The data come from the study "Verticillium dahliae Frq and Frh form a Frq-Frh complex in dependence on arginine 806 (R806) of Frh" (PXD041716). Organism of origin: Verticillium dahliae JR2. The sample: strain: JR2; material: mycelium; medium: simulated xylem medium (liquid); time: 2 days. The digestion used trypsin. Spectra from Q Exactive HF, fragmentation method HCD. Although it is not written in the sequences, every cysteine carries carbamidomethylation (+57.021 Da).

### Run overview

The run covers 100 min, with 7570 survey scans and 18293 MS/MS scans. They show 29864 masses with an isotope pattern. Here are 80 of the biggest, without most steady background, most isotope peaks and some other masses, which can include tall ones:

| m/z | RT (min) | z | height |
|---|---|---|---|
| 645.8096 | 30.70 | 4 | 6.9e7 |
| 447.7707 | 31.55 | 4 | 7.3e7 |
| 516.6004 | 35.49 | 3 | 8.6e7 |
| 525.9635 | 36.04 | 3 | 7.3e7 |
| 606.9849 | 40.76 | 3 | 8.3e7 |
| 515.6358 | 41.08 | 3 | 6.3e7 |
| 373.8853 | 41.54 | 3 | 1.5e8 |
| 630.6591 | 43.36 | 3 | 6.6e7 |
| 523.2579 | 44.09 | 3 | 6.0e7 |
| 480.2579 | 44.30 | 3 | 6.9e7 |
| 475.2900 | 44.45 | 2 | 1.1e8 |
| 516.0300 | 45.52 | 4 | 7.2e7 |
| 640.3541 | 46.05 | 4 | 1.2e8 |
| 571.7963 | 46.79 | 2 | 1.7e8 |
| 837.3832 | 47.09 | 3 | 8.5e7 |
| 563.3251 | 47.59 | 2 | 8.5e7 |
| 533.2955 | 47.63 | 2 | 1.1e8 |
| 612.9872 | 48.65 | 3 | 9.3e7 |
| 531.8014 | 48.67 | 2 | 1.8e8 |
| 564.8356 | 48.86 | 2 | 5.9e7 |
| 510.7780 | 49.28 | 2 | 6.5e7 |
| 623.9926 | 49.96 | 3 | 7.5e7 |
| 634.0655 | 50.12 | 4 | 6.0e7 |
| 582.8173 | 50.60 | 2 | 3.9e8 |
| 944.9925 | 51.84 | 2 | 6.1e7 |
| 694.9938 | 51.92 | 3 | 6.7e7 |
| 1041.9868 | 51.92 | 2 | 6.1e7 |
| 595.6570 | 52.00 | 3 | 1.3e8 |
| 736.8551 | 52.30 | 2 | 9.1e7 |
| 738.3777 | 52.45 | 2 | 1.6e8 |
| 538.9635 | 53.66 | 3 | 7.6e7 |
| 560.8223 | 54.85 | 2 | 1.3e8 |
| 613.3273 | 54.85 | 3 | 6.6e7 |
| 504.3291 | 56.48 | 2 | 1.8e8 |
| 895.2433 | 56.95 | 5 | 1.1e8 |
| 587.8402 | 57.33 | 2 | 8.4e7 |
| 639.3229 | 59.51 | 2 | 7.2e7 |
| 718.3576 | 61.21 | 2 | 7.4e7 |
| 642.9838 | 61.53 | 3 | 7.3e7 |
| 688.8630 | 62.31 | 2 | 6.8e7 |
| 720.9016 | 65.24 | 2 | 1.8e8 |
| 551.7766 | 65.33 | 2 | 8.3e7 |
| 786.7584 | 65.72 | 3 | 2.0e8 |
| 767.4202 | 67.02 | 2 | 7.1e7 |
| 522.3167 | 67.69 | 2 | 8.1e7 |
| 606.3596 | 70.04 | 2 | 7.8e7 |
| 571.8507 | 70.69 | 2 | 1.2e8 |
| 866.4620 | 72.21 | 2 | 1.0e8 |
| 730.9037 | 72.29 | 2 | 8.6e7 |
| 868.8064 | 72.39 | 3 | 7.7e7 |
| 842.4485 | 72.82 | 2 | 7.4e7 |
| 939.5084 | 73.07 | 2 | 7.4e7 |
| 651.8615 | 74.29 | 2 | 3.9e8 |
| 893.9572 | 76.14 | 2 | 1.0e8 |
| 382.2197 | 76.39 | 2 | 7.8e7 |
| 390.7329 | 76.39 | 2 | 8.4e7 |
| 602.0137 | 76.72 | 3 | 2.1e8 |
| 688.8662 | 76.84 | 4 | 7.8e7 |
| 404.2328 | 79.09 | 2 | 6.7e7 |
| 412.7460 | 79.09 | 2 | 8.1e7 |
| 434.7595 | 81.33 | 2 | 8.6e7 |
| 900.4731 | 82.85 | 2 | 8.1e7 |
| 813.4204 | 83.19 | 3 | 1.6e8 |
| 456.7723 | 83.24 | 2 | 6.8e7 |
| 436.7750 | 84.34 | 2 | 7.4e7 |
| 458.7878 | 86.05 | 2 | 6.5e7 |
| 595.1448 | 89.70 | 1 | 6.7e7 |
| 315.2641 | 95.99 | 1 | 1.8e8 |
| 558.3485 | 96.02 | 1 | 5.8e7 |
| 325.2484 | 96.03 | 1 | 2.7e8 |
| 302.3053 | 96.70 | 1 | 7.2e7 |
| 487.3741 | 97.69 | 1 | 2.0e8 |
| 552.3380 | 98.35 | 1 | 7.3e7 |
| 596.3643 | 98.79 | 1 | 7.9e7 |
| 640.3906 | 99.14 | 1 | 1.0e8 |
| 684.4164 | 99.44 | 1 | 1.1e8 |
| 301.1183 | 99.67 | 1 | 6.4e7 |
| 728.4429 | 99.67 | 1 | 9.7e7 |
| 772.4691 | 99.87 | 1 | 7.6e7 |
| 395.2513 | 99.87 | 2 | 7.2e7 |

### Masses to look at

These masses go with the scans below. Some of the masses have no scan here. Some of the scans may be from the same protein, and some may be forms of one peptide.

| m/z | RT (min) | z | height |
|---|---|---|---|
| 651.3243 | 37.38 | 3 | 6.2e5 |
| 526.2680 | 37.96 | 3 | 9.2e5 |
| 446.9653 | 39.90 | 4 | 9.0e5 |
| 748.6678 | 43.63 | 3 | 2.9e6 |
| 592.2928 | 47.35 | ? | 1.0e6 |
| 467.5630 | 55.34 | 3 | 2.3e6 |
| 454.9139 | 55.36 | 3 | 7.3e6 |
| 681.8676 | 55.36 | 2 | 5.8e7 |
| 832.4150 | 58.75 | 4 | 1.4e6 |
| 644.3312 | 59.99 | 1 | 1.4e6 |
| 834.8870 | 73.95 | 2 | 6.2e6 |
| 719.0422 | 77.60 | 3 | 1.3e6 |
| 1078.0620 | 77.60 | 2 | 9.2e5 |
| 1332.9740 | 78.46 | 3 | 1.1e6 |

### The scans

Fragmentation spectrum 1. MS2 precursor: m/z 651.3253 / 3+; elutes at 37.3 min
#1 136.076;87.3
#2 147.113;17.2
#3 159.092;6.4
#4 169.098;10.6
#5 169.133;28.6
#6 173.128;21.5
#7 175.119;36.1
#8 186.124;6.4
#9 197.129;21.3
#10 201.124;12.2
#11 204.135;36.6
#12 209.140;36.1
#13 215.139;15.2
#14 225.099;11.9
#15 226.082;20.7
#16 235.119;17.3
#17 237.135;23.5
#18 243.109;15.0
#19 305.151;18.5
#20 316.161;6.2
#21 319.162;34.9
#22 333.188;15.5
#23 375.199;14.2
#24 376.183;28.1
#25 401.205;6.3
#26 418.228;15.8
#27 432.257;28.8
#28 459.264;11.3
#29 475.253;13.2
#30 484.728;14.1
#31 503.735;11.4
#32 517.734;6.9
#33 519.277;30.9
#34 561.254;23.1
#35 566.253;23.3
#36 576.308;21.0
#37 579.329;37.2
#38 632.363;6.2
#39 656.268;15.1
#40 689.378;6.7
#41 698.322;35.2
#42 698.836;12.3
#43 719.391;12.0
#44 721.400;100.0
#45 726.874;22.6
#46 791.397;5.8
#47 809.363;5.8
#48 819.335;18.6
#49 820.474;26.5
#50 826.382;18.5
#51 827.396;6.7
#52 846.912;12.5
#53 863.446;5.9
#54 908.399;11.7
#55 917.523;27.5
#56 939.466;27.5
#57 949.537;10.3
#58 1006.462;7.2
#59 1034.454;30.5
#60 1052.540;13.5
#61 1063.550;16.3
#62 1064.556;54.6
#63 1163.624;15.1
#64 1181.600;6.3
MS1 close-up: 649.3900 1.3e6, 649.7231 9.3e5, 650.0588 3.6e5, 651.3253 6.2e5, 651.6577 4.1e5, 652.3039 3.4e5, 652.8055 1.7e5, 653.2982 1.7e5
Fragment ions: y1 +R = 175.12 | y3 +SA = 333.19 | y4 +V = 432.26 | y5 +F = 579.33 | y7 +AA = 721.40 | y8 +V = 820.47 | y9 +P = 917.52 | y9²⁺ = 459.26 | b8 = 1034.45 | b8²⁺ = 517.73 | b9²⁺ +P = 566.25 | y3-NH3 = 316.16 | y10-NH3 = 1063.55 | a8 = 1006.46 | int. PHYEE = 656.27 | int. PHYEEY = 819.34 | Y immonium = 136.08 | y10-NH3 13C = 1064.56
Possible identities:
* SKPHYEEYPVAAFVSAR as its M+1 isotope | 90%
Source protein: Rhamnogalacturonase A/B/Epimerase-like pectate lyase domain-containing protein (BJF96_g6329, A0AA45AL21)

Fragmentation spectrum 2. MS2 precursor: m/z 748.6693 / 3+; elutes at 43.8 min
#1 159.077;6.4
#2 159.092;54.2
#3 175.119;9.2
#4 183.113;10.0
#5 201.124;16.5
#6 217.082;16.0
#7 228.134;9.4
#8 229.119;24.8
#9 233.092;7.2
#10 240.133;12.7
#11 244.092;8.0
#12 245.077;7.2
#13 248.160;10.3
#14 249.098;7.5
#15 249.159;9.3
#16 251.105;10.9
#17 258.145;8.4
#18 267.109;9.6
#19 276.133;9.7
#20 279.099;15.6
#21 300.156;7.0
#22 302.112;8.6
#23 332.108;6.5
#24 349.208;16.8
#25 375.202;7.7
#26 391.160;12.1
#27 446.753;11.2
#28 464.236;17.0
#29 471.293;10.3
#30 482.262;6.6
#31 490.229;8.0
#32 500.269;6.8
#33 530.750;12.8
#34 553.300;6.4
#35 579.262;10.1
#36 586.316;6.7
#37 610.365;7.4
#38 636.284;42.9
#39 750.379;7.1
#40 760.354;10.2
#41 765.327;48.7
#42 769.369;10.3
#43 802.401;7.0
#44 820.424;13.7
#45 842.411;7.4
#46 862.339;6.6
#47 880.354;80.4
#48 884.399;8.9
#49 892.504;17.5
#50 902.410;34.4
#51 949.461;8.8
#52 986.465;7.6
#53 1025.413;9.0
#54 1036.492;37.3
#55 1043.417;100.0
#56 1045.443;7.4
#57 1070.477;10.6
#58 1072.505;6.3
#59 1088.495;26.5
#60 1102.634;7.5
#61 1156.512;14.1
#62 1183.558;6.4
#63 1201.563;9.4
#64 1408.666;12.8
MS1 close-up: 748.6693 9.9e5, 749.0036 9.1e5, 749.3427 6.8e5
Fragment ions: y2 +TK = 248.16 | y3 +T = 349.21 | y4 +D = 464.24 | y5 +D = 579.26 | y6 +G = 636.28 | y7 +E = 765.33 | y8 +D = 880.35 | y9 +Y = 1043.42 | y10 +L = 1156.51 | b2 +EK = 258.15 | b4 +LE = 500.27 | b8 = 902.41 | b9 +W = 1088.50 | y8-H2O = 862.34 | y9-H2O = 1025.41 | b2-H2O = 240.13 | b4-H2O = 482.26 | b5-H2O = 553.30 | b7-H2O = 769.37 | b8-H2O = 884.40 | b9-H2O = 1070.48 | b10-H2O = 1183.56 | int. AS = 159.08 | int. SE = 217.08 | int. ED = 245.08 | int. YD-CO = 251.11 | int. YD = 279.10 | int. DW = 302.11 | int. SED = 332.11 | W immonium = 159.09
Possible identities:
* EKLEASEDWLYDEGDDTTK | 99%
Source protein: Heat shock protein Hsp88 (BJF96_g2480, A0A2J8CB36)

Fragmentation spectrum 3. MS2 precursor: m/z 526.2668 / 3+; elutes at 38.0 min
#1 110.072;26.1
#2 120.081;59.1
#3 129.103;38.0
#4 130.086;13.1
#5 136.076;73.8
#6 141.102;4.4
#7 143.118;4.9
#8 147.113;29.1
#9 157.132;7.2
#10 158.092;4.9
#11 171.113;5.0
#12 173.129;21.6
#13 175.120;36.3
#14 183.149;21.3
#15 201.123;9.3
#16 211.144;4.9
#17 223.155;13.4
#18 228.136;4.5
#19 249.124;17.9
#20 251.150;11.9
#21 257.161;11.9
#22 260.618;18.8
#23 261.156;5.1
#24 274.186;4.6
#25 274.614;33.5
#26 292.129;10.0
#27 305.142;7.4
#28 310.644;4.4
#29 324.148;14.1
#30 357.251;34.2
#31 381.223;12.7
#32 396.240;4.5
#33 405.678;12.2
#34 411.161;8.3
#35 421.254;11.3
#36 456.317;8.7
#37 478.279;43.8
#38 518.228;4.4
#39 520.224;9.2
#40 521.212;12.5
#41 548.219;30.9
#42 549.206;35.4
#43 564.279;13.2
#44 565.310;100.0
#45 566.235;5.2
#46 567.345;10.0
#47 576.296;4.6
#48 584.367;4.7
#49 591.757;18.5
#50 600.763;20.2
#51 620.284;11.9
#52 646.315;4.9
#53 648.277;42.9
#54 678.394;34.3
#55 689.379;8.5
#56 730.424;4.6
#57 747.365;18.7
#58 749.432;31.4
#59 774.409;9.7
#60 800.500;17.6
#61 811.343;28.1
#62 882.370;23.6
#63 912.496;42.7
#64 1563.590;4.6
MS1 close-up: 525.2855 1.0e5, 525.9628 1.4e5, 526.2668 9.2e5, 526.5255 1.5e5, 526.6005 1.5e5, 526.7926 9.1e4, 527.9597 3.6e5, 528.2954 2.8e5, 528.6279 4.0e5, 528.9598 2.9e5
Fragment ions: y1 +R = 175.12 | y2 +V = 274.19 | y3 +F = 421.25 | y4 +G = 478.28 | y5 +S = 565.31 | y6 +L = 678.39 | y7 +A = 749.43 | y8 +Y = 912.50 | b5 = 566.24 | y2-NH3 = 257.16 | b4-H2O = 411.16 | b5-H2O = 548.22 | b5-NH3 = 549.21 | b5-H2O²⁺ = 274.61 | b6-NH3 = 648.28 | b6-H2O²⁺ = 324.15 | b7-NH3 = 811.34 | b7-H2O²⁺ = 405.68 | b8-NH3 = 882.37 | a2 = 158.09 | int. LS-CO = 173.13 | int. LS = 201.12 | int. SGF = 292.13 | H immonium = 110.07 | F immonium = 120.08 | Y immonium = 136.08
Possible identities:
* QGENHVYALSGFVR | 99%
Source protein: 40S ribosomal protein S21 (BJF96_g9534, A0A2J8BQT4)

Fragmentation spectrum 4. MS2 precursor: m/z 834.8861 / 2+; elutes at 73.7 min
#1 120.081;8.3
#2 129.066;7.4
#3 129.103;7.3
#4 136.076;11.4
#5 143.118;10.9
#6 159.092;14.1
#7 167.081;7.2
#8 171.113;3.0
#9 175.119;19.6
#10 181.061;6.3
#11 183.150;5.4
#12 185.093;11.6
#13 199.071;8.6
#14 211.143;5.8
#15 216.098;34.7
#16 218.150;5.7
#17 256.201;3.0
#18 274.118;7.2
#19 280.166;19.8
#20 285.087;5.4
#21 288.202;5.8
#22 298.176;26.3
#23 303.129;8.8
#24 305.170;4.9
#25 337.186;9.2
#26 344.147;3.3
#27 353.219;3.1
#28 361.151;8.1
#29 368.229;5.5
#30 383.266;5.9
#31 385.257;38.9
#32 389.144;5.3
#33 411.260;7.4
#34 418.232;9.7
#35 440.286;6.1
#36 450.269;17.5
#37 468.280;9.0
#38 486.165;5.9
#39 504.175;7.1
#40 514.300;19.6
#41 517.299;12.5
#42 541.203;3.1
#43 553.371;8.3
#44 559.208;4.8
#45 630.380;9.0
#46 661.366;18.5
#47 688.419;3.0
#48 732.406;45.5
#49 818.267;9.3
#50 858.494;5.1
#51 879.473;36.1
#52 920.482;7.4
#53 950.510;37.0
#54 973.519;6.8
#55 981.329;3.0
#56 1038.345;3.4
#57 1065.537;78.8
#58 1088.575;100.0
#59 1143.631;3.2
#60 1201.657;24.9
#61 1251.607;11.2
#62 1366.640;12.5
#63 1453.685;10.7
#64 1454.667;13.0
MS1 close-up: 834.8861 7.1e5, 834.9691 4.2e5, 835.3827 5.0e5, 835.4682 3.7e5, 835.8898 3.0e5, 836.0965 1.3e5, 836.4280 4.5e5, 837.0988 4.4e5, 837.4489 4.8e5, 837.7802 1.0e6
Fragment ions: y1 +R = 175.12 | y2 +I = 288.20 | y3 +P = 385.26 | y4 +E = 514.30 | y5 +F = 661.37 | y6 +A = 732.41 | y7 +F = 879.47 | y8 +A = 950.51 | y9 +D = 1065.54 | y10 +W = 1251.61 | y11 +N(+0.98) = 1366.64 | y12 +S = 1453.69 | b2 +TN = 216.10 | b3 +S = 303.13 | y3-NH3 = 368.23 | b2-NH3 = 199.07 | int. PI-CO = 183.15 | int. PI = 211.14 | int. SN(+0.98)W = 389.14 | int. SN(+0.98)WD = 504.18 | F immonium = 120.08 | W immonium = 159.09
Possible identities:
* TNSN(+0.98)WDAFAFEPIR | 99%
Source protein: Thiamine thiazole synthase (thi4, U6EAH4)

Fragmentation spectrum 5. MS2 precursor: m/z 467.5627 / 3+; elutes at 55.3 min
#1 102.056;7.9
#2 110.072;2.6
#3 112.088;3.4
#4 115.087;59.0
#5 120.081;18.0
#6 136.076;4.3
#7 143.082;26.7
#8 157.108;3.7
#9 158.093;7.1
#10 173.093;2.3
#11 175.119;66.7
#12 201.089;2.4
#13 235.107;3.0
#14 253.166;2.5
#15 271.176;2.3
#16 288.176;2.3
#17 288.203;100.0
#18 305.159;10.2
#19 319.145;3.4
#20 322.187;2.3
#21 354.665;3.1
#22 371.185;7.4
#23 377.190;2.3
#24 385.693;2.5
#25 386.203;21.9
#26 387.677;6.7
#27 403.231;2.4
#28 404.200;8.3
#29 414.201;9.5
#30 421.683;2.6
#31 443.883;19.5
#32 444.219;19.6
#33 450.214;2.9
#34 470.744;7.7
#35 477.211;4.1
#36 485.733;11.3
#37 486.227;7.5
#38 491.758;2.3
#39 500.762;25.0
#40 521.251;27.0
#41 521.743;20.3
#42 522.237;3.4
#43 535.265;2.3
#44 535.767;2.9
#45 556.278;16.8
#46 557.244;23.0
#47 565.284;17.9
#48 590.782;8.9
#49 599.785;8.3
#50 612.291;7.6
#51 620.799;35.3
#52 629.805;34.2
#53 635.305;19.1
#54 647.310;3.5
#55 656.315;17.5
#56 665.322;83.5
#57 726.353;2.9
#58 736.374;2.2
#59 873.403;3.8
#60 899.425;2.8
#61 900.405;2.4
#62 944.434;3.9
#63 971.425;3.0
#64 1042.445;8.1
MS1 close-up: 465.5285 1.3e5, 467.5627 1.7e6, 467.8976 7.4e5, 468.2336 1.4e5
Fragment ions: y1 +R = 175.12 | y2 +I = 288.20 | y6²⁺ = 387.68 | y7²⁺ +I = 444.22 | y8²⁺ +I = 500.76 | y9²⁺ +E = 565.28 | y9³⁺ = 377.19 | y10²⁺ +E = 629.81 | y11²⁺ +A = 665.32 | y11³⁺ = 443.88 | b2 +AA = 143.08 | y1-H2O = 157.11 | y1-NH3 = 158.09 | y2-NH3 = 271.18 | y8-H2O²⁺ = 491.76 | y9-H2O²⁺ = 556.28 | y10-H2O²⁺ = 620.80 | y11-H2O²⁺ = 656.32 | a2 = 115.09 | int. AE-CO = 173.09 | int. AE = 201.09 | E immonium = 102.06 | R-NH3 immonium = 112.09 | Y immonium = 136.08
Possible identities:
* AAEEIIAVYDIR and a calcium ion in place of two protons (+37.947 Da), position not fixed by the fragments | 90%
Source protein: Thiamine thiazole synthase (thi4, U6EAH4)

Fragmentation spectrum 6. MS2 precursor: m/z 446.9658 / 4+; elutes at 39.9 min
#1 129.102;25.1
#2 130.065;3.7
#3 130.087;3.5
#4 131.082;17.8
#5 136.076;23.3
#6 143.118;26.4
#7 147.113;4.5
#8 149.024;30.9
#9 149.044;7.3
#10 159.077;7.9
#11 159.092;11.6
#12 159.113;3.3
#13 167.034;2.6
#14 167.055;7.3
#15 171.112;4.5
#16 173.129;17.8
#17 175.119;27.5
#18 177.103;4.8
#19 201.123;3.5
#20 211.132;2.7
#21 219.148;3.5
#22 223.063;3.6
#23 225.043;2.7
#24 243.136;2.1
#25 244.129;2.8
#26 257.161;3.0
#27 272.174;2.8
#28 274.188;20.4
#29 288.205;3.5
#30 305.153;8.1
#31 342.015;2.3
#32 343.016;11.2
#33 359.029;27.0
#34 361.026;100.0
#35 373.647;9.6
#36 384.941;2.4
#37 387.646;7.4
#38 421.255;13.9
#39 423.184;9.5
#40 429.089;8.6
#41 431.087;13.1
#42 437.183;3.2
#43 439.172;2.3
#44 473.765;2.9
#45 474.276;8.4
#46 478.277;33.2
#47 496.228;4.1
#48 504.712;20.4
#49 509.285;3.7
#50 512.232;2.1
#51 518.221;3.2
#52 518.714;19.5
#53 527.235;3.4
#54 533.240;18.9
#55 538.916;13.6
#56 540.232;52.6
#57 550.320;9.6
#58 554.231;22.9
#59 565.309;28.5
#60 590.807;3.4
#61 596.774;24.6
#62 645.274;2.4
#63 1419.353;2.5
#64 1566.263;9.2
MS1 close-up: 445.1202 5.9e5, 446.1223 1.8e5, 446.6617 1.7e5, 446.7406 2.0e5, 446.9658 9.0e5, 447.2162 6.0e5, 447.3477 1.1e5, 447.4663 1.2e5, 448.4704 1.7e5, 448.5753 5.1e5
Compared with scan 3, the neutral mass is about 208.06 Da heavier. Shared peaks include scan 3's y1, y2, y3, y4 and y5.
Fragment ions: y1 +R = 175.12 | y2 +V = 274.19 | y3 +F = 421.26 | y3²⁺ = 211.13 | y4 +G = 478.28 | y5 +S = 565.31 | y13³⁺ = 496.23 | y14³⁺ +Q = 538.92 | b2 +AV = 171.11 | b7²⁺ = 387.65 | b8²⁺ +V = 437.18 | b9²⁺ +Y = 518.71 | b10²⁺ +A = 554.23 | y2-NH3 = 257.16 | a2 = 143.12 | Y immonium = 136.08
Possible identities:
* AVQGENHVYALSGFVR + a calcium ion in place of two protons (+37.947 Da) (site open) | 90%
Source protein: 40S ribosomal protein S21 (BJF96_g9534, A0A2J8BQT4)

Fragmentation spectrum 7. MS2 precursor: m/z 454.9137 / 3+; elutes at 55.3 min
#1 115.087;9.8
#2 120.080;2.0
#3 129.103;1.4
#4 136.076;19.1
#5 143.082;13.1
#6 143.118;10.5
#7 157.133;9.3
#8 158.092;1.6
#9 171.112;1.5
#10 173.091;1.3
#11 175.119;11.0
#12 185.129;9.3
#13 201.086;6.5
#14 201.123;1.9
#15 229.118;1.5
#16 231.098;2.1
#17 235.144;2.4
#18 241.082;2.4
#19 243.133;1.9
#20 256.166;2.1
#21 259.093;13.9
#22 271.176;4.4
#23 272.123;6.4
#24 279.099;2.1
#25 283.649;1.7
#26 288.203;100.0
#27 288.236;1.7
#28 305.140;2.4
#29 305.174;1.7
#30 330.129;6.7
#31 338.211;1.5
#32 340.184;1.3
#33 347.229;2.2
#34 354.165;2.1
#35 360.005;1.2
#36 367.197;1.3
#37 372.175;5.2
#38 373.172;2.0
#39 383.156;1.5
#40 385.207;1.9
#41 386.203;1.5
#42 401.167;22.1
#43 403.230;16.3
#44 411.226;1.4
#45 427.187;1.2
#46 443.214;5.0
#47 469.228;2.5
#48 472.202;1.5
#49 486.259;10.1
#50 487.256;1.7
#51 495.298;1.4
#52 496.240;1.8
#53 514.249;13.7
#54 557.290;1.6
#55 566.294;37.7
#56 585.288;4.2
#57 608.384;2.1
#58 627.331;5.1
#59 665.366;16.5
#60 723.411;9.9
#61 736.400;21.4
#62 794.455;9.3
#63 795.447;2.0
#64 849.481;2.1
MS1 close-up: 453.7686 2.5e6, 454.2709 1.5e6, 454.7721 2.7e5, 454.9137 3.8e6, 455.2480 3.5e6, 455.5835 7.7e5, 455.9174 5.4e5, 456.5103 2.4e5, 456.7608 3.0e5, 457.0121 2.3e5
Compared with scan 5, this peptide measures about 37.95 Da lighter. The peaks in common include scan 5's b2, y1 and y2.
Fragment ions: y1 +R = 175.12 | y2 +I = 288.20 | y3 +D = 403.23 | y4 +Y = 566.29 | y4²⁺ = 283.65 | y5 +V = 665.37 | y6 +A = 736.40 | y7 +I = 849.48 | b2 +AA = 143.08 | b3 +E = 272.12 | b4 +E = 401.17 | b5 +I = 514.25 | b6 +I = 627.33 | y1-NH3 = 158.09 | y2-NH3 = 271.18 | y3-NH3 = 386.20 | b4-H2O = 383.16 | b5-H2O = 496.24 | a2 = 115.09 | a4 = 373.17 | a5 = 486.26 | int. AV-CO = 143.12 | int. IA-CO = 157.13 | int. AV = 171.11 | int. AE-CO = 173.09 | int. IA = 185.13 | int. AE = 201.09 | int. DI-CO = 201.12 | int. DI = 229.12 | int. EE-CO = 231.10 | int. EE-H2O = 241.08 | int. EI = 243.13 | int. EE = 259.09 | int. YD = 279.10 | int. AEE = 330.13 | int. EEI-H2O = 354.17 | int. EEI = 372.18 | int. AEEI = 443.21 | Y immonium = 136.08
Possible identities:
* AAEEIIAVYDIR | 99%
Source protein: Thiamine thiazole synthase (thi4, U6EAH4)

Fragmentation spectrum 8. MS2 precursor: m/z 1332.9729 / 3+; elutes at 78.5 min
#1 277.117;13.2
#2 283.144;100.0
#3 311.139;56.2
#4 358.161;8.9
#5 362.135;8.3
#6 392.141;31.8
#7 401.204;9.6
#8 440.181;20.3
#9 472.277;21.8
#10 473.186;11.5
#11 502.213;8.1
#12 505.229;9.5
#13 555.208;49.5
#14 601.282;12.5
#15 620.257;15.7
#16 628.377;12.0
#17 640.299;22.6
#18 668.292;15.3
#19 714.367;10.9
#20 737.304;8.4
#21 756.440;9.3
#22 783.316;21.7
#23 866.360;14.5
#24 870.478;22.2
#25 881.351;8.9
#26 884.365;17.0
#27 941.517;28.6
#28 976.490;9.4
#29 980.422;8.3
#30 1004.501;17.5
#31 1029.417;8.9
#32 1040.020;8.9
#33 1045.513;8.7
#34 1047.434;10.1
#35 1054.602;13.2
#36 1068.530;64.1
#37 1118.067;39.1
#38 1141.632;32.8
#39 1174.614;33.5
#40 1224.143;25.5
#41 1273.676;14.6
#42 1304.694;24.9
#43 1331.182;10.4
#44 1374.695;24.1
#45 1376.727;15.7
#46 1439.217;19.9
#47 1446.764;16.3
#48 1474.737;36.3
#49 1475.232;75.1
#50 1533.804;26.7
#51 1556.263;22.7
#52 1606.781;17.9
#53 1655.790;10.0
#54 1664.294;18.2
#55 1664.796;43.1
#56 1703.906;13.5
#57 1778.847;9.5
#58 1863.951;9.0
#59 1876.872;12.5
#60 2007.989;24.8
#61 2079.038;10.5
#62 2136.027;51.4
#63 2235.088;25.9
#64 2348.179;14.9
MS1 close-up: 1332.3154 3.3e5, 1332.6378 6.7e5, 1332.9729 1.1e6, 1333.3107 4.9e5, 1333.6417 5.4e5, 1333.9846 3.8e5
Fragment ions: y4 = 472.28 | y5 +R = 628.38 | y6 +Q = 756.44 | y7 +N = 870.48 | y8 +A = 941.52 | y9 +L = 1054.60 | y10 +S = 1141.63 | y11 +Y = 1304.69 | y13 +AA = 1446.76 | y14 +S = 1533.80 | y16 +GL = 1703.91 | y17 +C = 1863.95 | y19 +GS = 2007.99 | y19²⁺ = 1004.50 | y20 +A = 2079.04 | y20²⁺ = 1040.02 | y21 +G = 2136.03 | y21²⁺ = 1068.53 | y22 +V = 2235.09 | y22²⁺ = 1118.07 | y23 +I = 2348.18 | y23²⁺ = 1174.61 | y24²⁺ +V = 1224.14 | y25²⁺ +V = 1273.68 | y26²⁺ +D = 1331.18 | y27²⁺ +S = 1374.70 | y28²⁺ +E = 1439.22 | y29²⁺ +A = 1474.74 | y30²⁺ +Y = 1556.26 | y31²⁺ +T = 1606.78 | y32²⁺ +D = 1664.29 | b2 +YF = 311.14 | b3 +E = 440.18 | b4 +D = 555.21 | b5 +L = 668.29 | b6 +D = 783.32 | b7 +T = 884.37 | b8 +Y = 1047.43 | y32-NH3²⁺ = 1655.79 | b7-H2O = 866.36 | b8-H2O = 1029.42 | a2 = 283.14 | a5 = 640.30 | int. FE = 277.12 | int. EDL = 358.16 | int. SDVV = 401.20 | int. EDLD = 473.19 | int. FEDL = 505.23 | y29²⁺ 13C = 1475.23 | y32²⁺ 13C = 1664.80
Possible identities:
* YFEDLDTYAESDVVIVGAGSCGLSAAYSLANQRPDLK as its M+2 isotope | 99%
Source protein: Thiamine thiazole synthase (thi4, U6EAH4)

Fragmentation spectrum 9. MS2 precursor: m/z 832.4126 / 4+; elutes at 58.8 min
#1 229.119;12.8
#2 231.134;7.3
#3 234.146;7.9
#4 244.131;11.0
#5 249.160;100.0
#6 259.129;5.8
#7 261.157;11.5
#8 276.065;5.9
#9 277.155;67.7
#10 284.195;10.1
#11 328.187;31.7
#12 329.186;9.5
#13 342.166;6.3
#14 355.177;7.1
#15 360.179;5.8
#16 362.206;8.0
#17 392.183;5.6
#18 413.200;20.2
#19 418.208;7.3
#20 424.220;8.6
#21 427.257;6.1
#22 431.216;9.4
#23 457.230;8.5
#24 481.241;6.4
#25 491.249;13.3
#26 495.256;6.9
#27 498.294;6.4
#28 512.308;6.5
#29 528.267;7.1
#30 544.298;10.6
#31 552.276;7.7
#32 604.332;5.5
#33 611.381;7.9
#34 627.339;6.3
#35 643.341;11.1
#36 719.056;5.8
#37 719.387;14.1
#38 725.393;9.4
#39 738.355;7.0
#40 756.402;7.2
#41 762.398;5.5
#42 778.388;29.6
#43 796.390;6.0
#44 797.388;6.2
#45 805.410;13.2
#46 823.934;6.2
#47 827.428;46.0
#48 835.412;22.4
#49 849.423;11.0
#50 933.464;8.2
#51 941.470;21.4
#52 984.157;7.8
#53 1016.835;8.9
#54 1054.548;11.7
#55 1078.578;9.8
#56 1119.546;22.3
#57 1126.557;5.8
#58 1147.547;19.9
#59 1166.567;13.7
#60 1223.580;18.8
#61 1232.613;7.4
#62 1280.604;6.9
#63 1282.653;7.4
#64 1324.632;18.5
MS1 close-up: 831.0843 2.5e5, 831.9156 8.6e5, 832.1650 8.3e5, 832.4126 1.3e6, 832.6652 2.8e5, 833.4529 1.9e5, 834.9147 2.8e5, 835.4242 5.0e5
Fragment ions: nothing assigned
Possible identities: not identified

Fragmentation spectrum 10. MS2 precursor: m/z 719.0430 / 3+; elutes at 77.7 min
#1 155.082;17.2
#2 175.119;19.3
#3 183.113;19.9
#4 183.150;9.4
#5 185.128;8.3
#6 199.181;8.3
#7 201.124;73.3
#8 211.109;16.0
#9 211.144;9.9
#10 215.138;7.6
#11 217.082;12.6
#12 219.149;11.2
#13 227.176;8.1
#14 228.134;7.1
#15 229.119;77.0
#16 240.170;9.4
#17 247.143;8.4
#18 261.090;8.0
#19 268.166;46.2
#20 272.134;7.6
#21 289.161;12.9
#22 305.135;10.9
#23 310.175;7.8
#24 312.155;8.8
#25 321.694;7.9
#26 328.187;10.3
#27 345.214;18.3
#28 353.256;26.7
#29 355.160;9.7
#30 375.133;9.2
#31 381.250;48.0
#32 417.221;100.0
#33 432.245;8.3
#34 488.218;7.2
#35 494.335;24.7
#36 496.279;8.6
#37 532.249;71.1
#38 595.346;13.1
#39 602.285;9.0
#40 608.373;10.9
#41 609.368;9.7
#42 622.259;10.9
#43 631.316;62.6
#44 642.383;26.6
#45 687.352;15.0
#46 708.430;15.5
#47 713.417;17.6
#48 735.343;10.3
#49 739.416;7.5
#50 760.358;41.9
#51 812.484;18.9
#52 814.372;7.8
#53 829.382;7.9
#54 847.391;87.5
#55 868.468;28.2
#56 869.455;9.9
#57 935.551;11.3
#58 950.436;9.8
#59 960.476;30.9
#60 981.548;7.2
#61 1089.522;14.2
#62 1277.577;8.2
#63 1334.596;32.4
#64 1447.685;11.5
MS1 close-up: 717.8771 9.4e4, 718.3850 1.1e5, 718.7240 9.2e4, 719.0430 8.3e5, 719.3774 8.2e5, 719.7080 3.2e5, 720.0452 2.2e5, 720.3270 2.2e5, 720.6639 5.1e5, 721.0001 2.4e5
Fragment ions: y1 +R = 175.12 | y2 +N = 289.16 | y4 +GA = 417.22 | y5 +D = 532.25 | y6 +V = 631.32 | y7 +E = 760.36 | y8 +S = 847.39 | y9 +L = 960.48 | y10 +E = 1089.52 | y12 +GM = 1277.58 | y13 +G = 1334.60 | y14 +I = 1447.69 | b2 +EV = 229.12 | b3 +V = 328.19 | b6 +PGL = 595.35 | b7 +I = 708.43 | b10 +IGG = 935.55 | y2-NH3 = 272.13 | y8-H2O = 829.38 | b2-H2O = 211.11 | b3-H2O = 310.18 | a2 = 201.12 | int. PG = 155.08 | int. LI-CO = 199.18 | int. SE = 217.08 | int. LI = 227.18 | int. IGG = 228.13 | int. ME = 261.09 | int. PGL = 268.17 | int. GGME = 375.13 | int. PGLI = 381.25 | int. PGLII = 494.34
Possible identities:
* EVVPGLIIGGMELSEVDGANR | 99%
Source protein: Thiamine thiazole synthase (thi4, U6EAH4)

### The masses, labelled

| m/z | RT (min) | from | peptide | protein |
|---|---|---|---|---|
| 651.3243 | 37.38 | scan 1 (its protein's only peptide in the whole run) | SKPHYEEYPVAAFVSAR as its M+1 isotope | Rhamnogalacturonase A/B/Epimerase-like pectate lyase domain-containing protein (A0AA45AL21) (rests on one peptide) |
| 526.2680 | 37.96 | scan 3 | QGENHVYALSGFVR | 40S ribosomal protein S21 (A0A2J8BQT4) |
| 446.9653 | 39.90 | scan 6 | AVQGENHVYALSGFVR + a calcium ion in place of two protons (+37.947 Da) (site open) | 40S ribosomal protein S21 (A0A2J8BQT4) |
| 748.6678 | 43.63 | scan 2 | EKLEASEDWLYDEGDDTTK | Heat shock protein Hsp88 (A0A2J8CB36) |
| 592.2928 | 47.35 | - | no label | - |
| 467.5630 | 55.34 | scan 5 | AAEEIIAVYDIR with a calcium ion in place of two protons (+37.947 Da); the site is not settled | thi4 |
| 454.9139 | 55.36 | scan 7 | AAEEIIAVYDIR | thi4 |
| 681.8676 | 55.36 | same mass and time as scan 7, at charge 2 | AAEEIIAVYDIR | thi4 |
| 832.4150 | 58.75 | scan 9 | no label | - |
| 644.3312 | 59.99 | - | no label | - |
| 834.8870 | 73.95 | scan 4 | TNSN(+0.98)WDAFAFEPIR | thi4 |
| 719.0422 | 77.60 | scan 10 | EVVPGLIIGGMELSEVDGANR | thi4 |
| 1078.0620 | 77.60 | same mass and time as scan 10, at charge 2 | EVVPGLIIGGMELSEVDGANR | thi4 |
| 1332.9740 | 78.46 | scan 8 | YFEDLDTYAESDVVIVGAGSCGLSAAYSLANQRPDLK as its M+2 isotope | thi4 |

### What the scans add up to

- Scans 3 and 6: 2 peptides of 40S ribosomal protein S21 (BJF96_g9534, A0A2J8BQT4). These scans cover residues 45-60 of its 87 residues.
- Scans 4, 5, 7, 8 and 10: 4 peptides of Thiamine thiazole synthase (thi4, U6EAH4). These scans cover residues 35-48, 60-96, 266-286 and 319-330 of its 336 residues.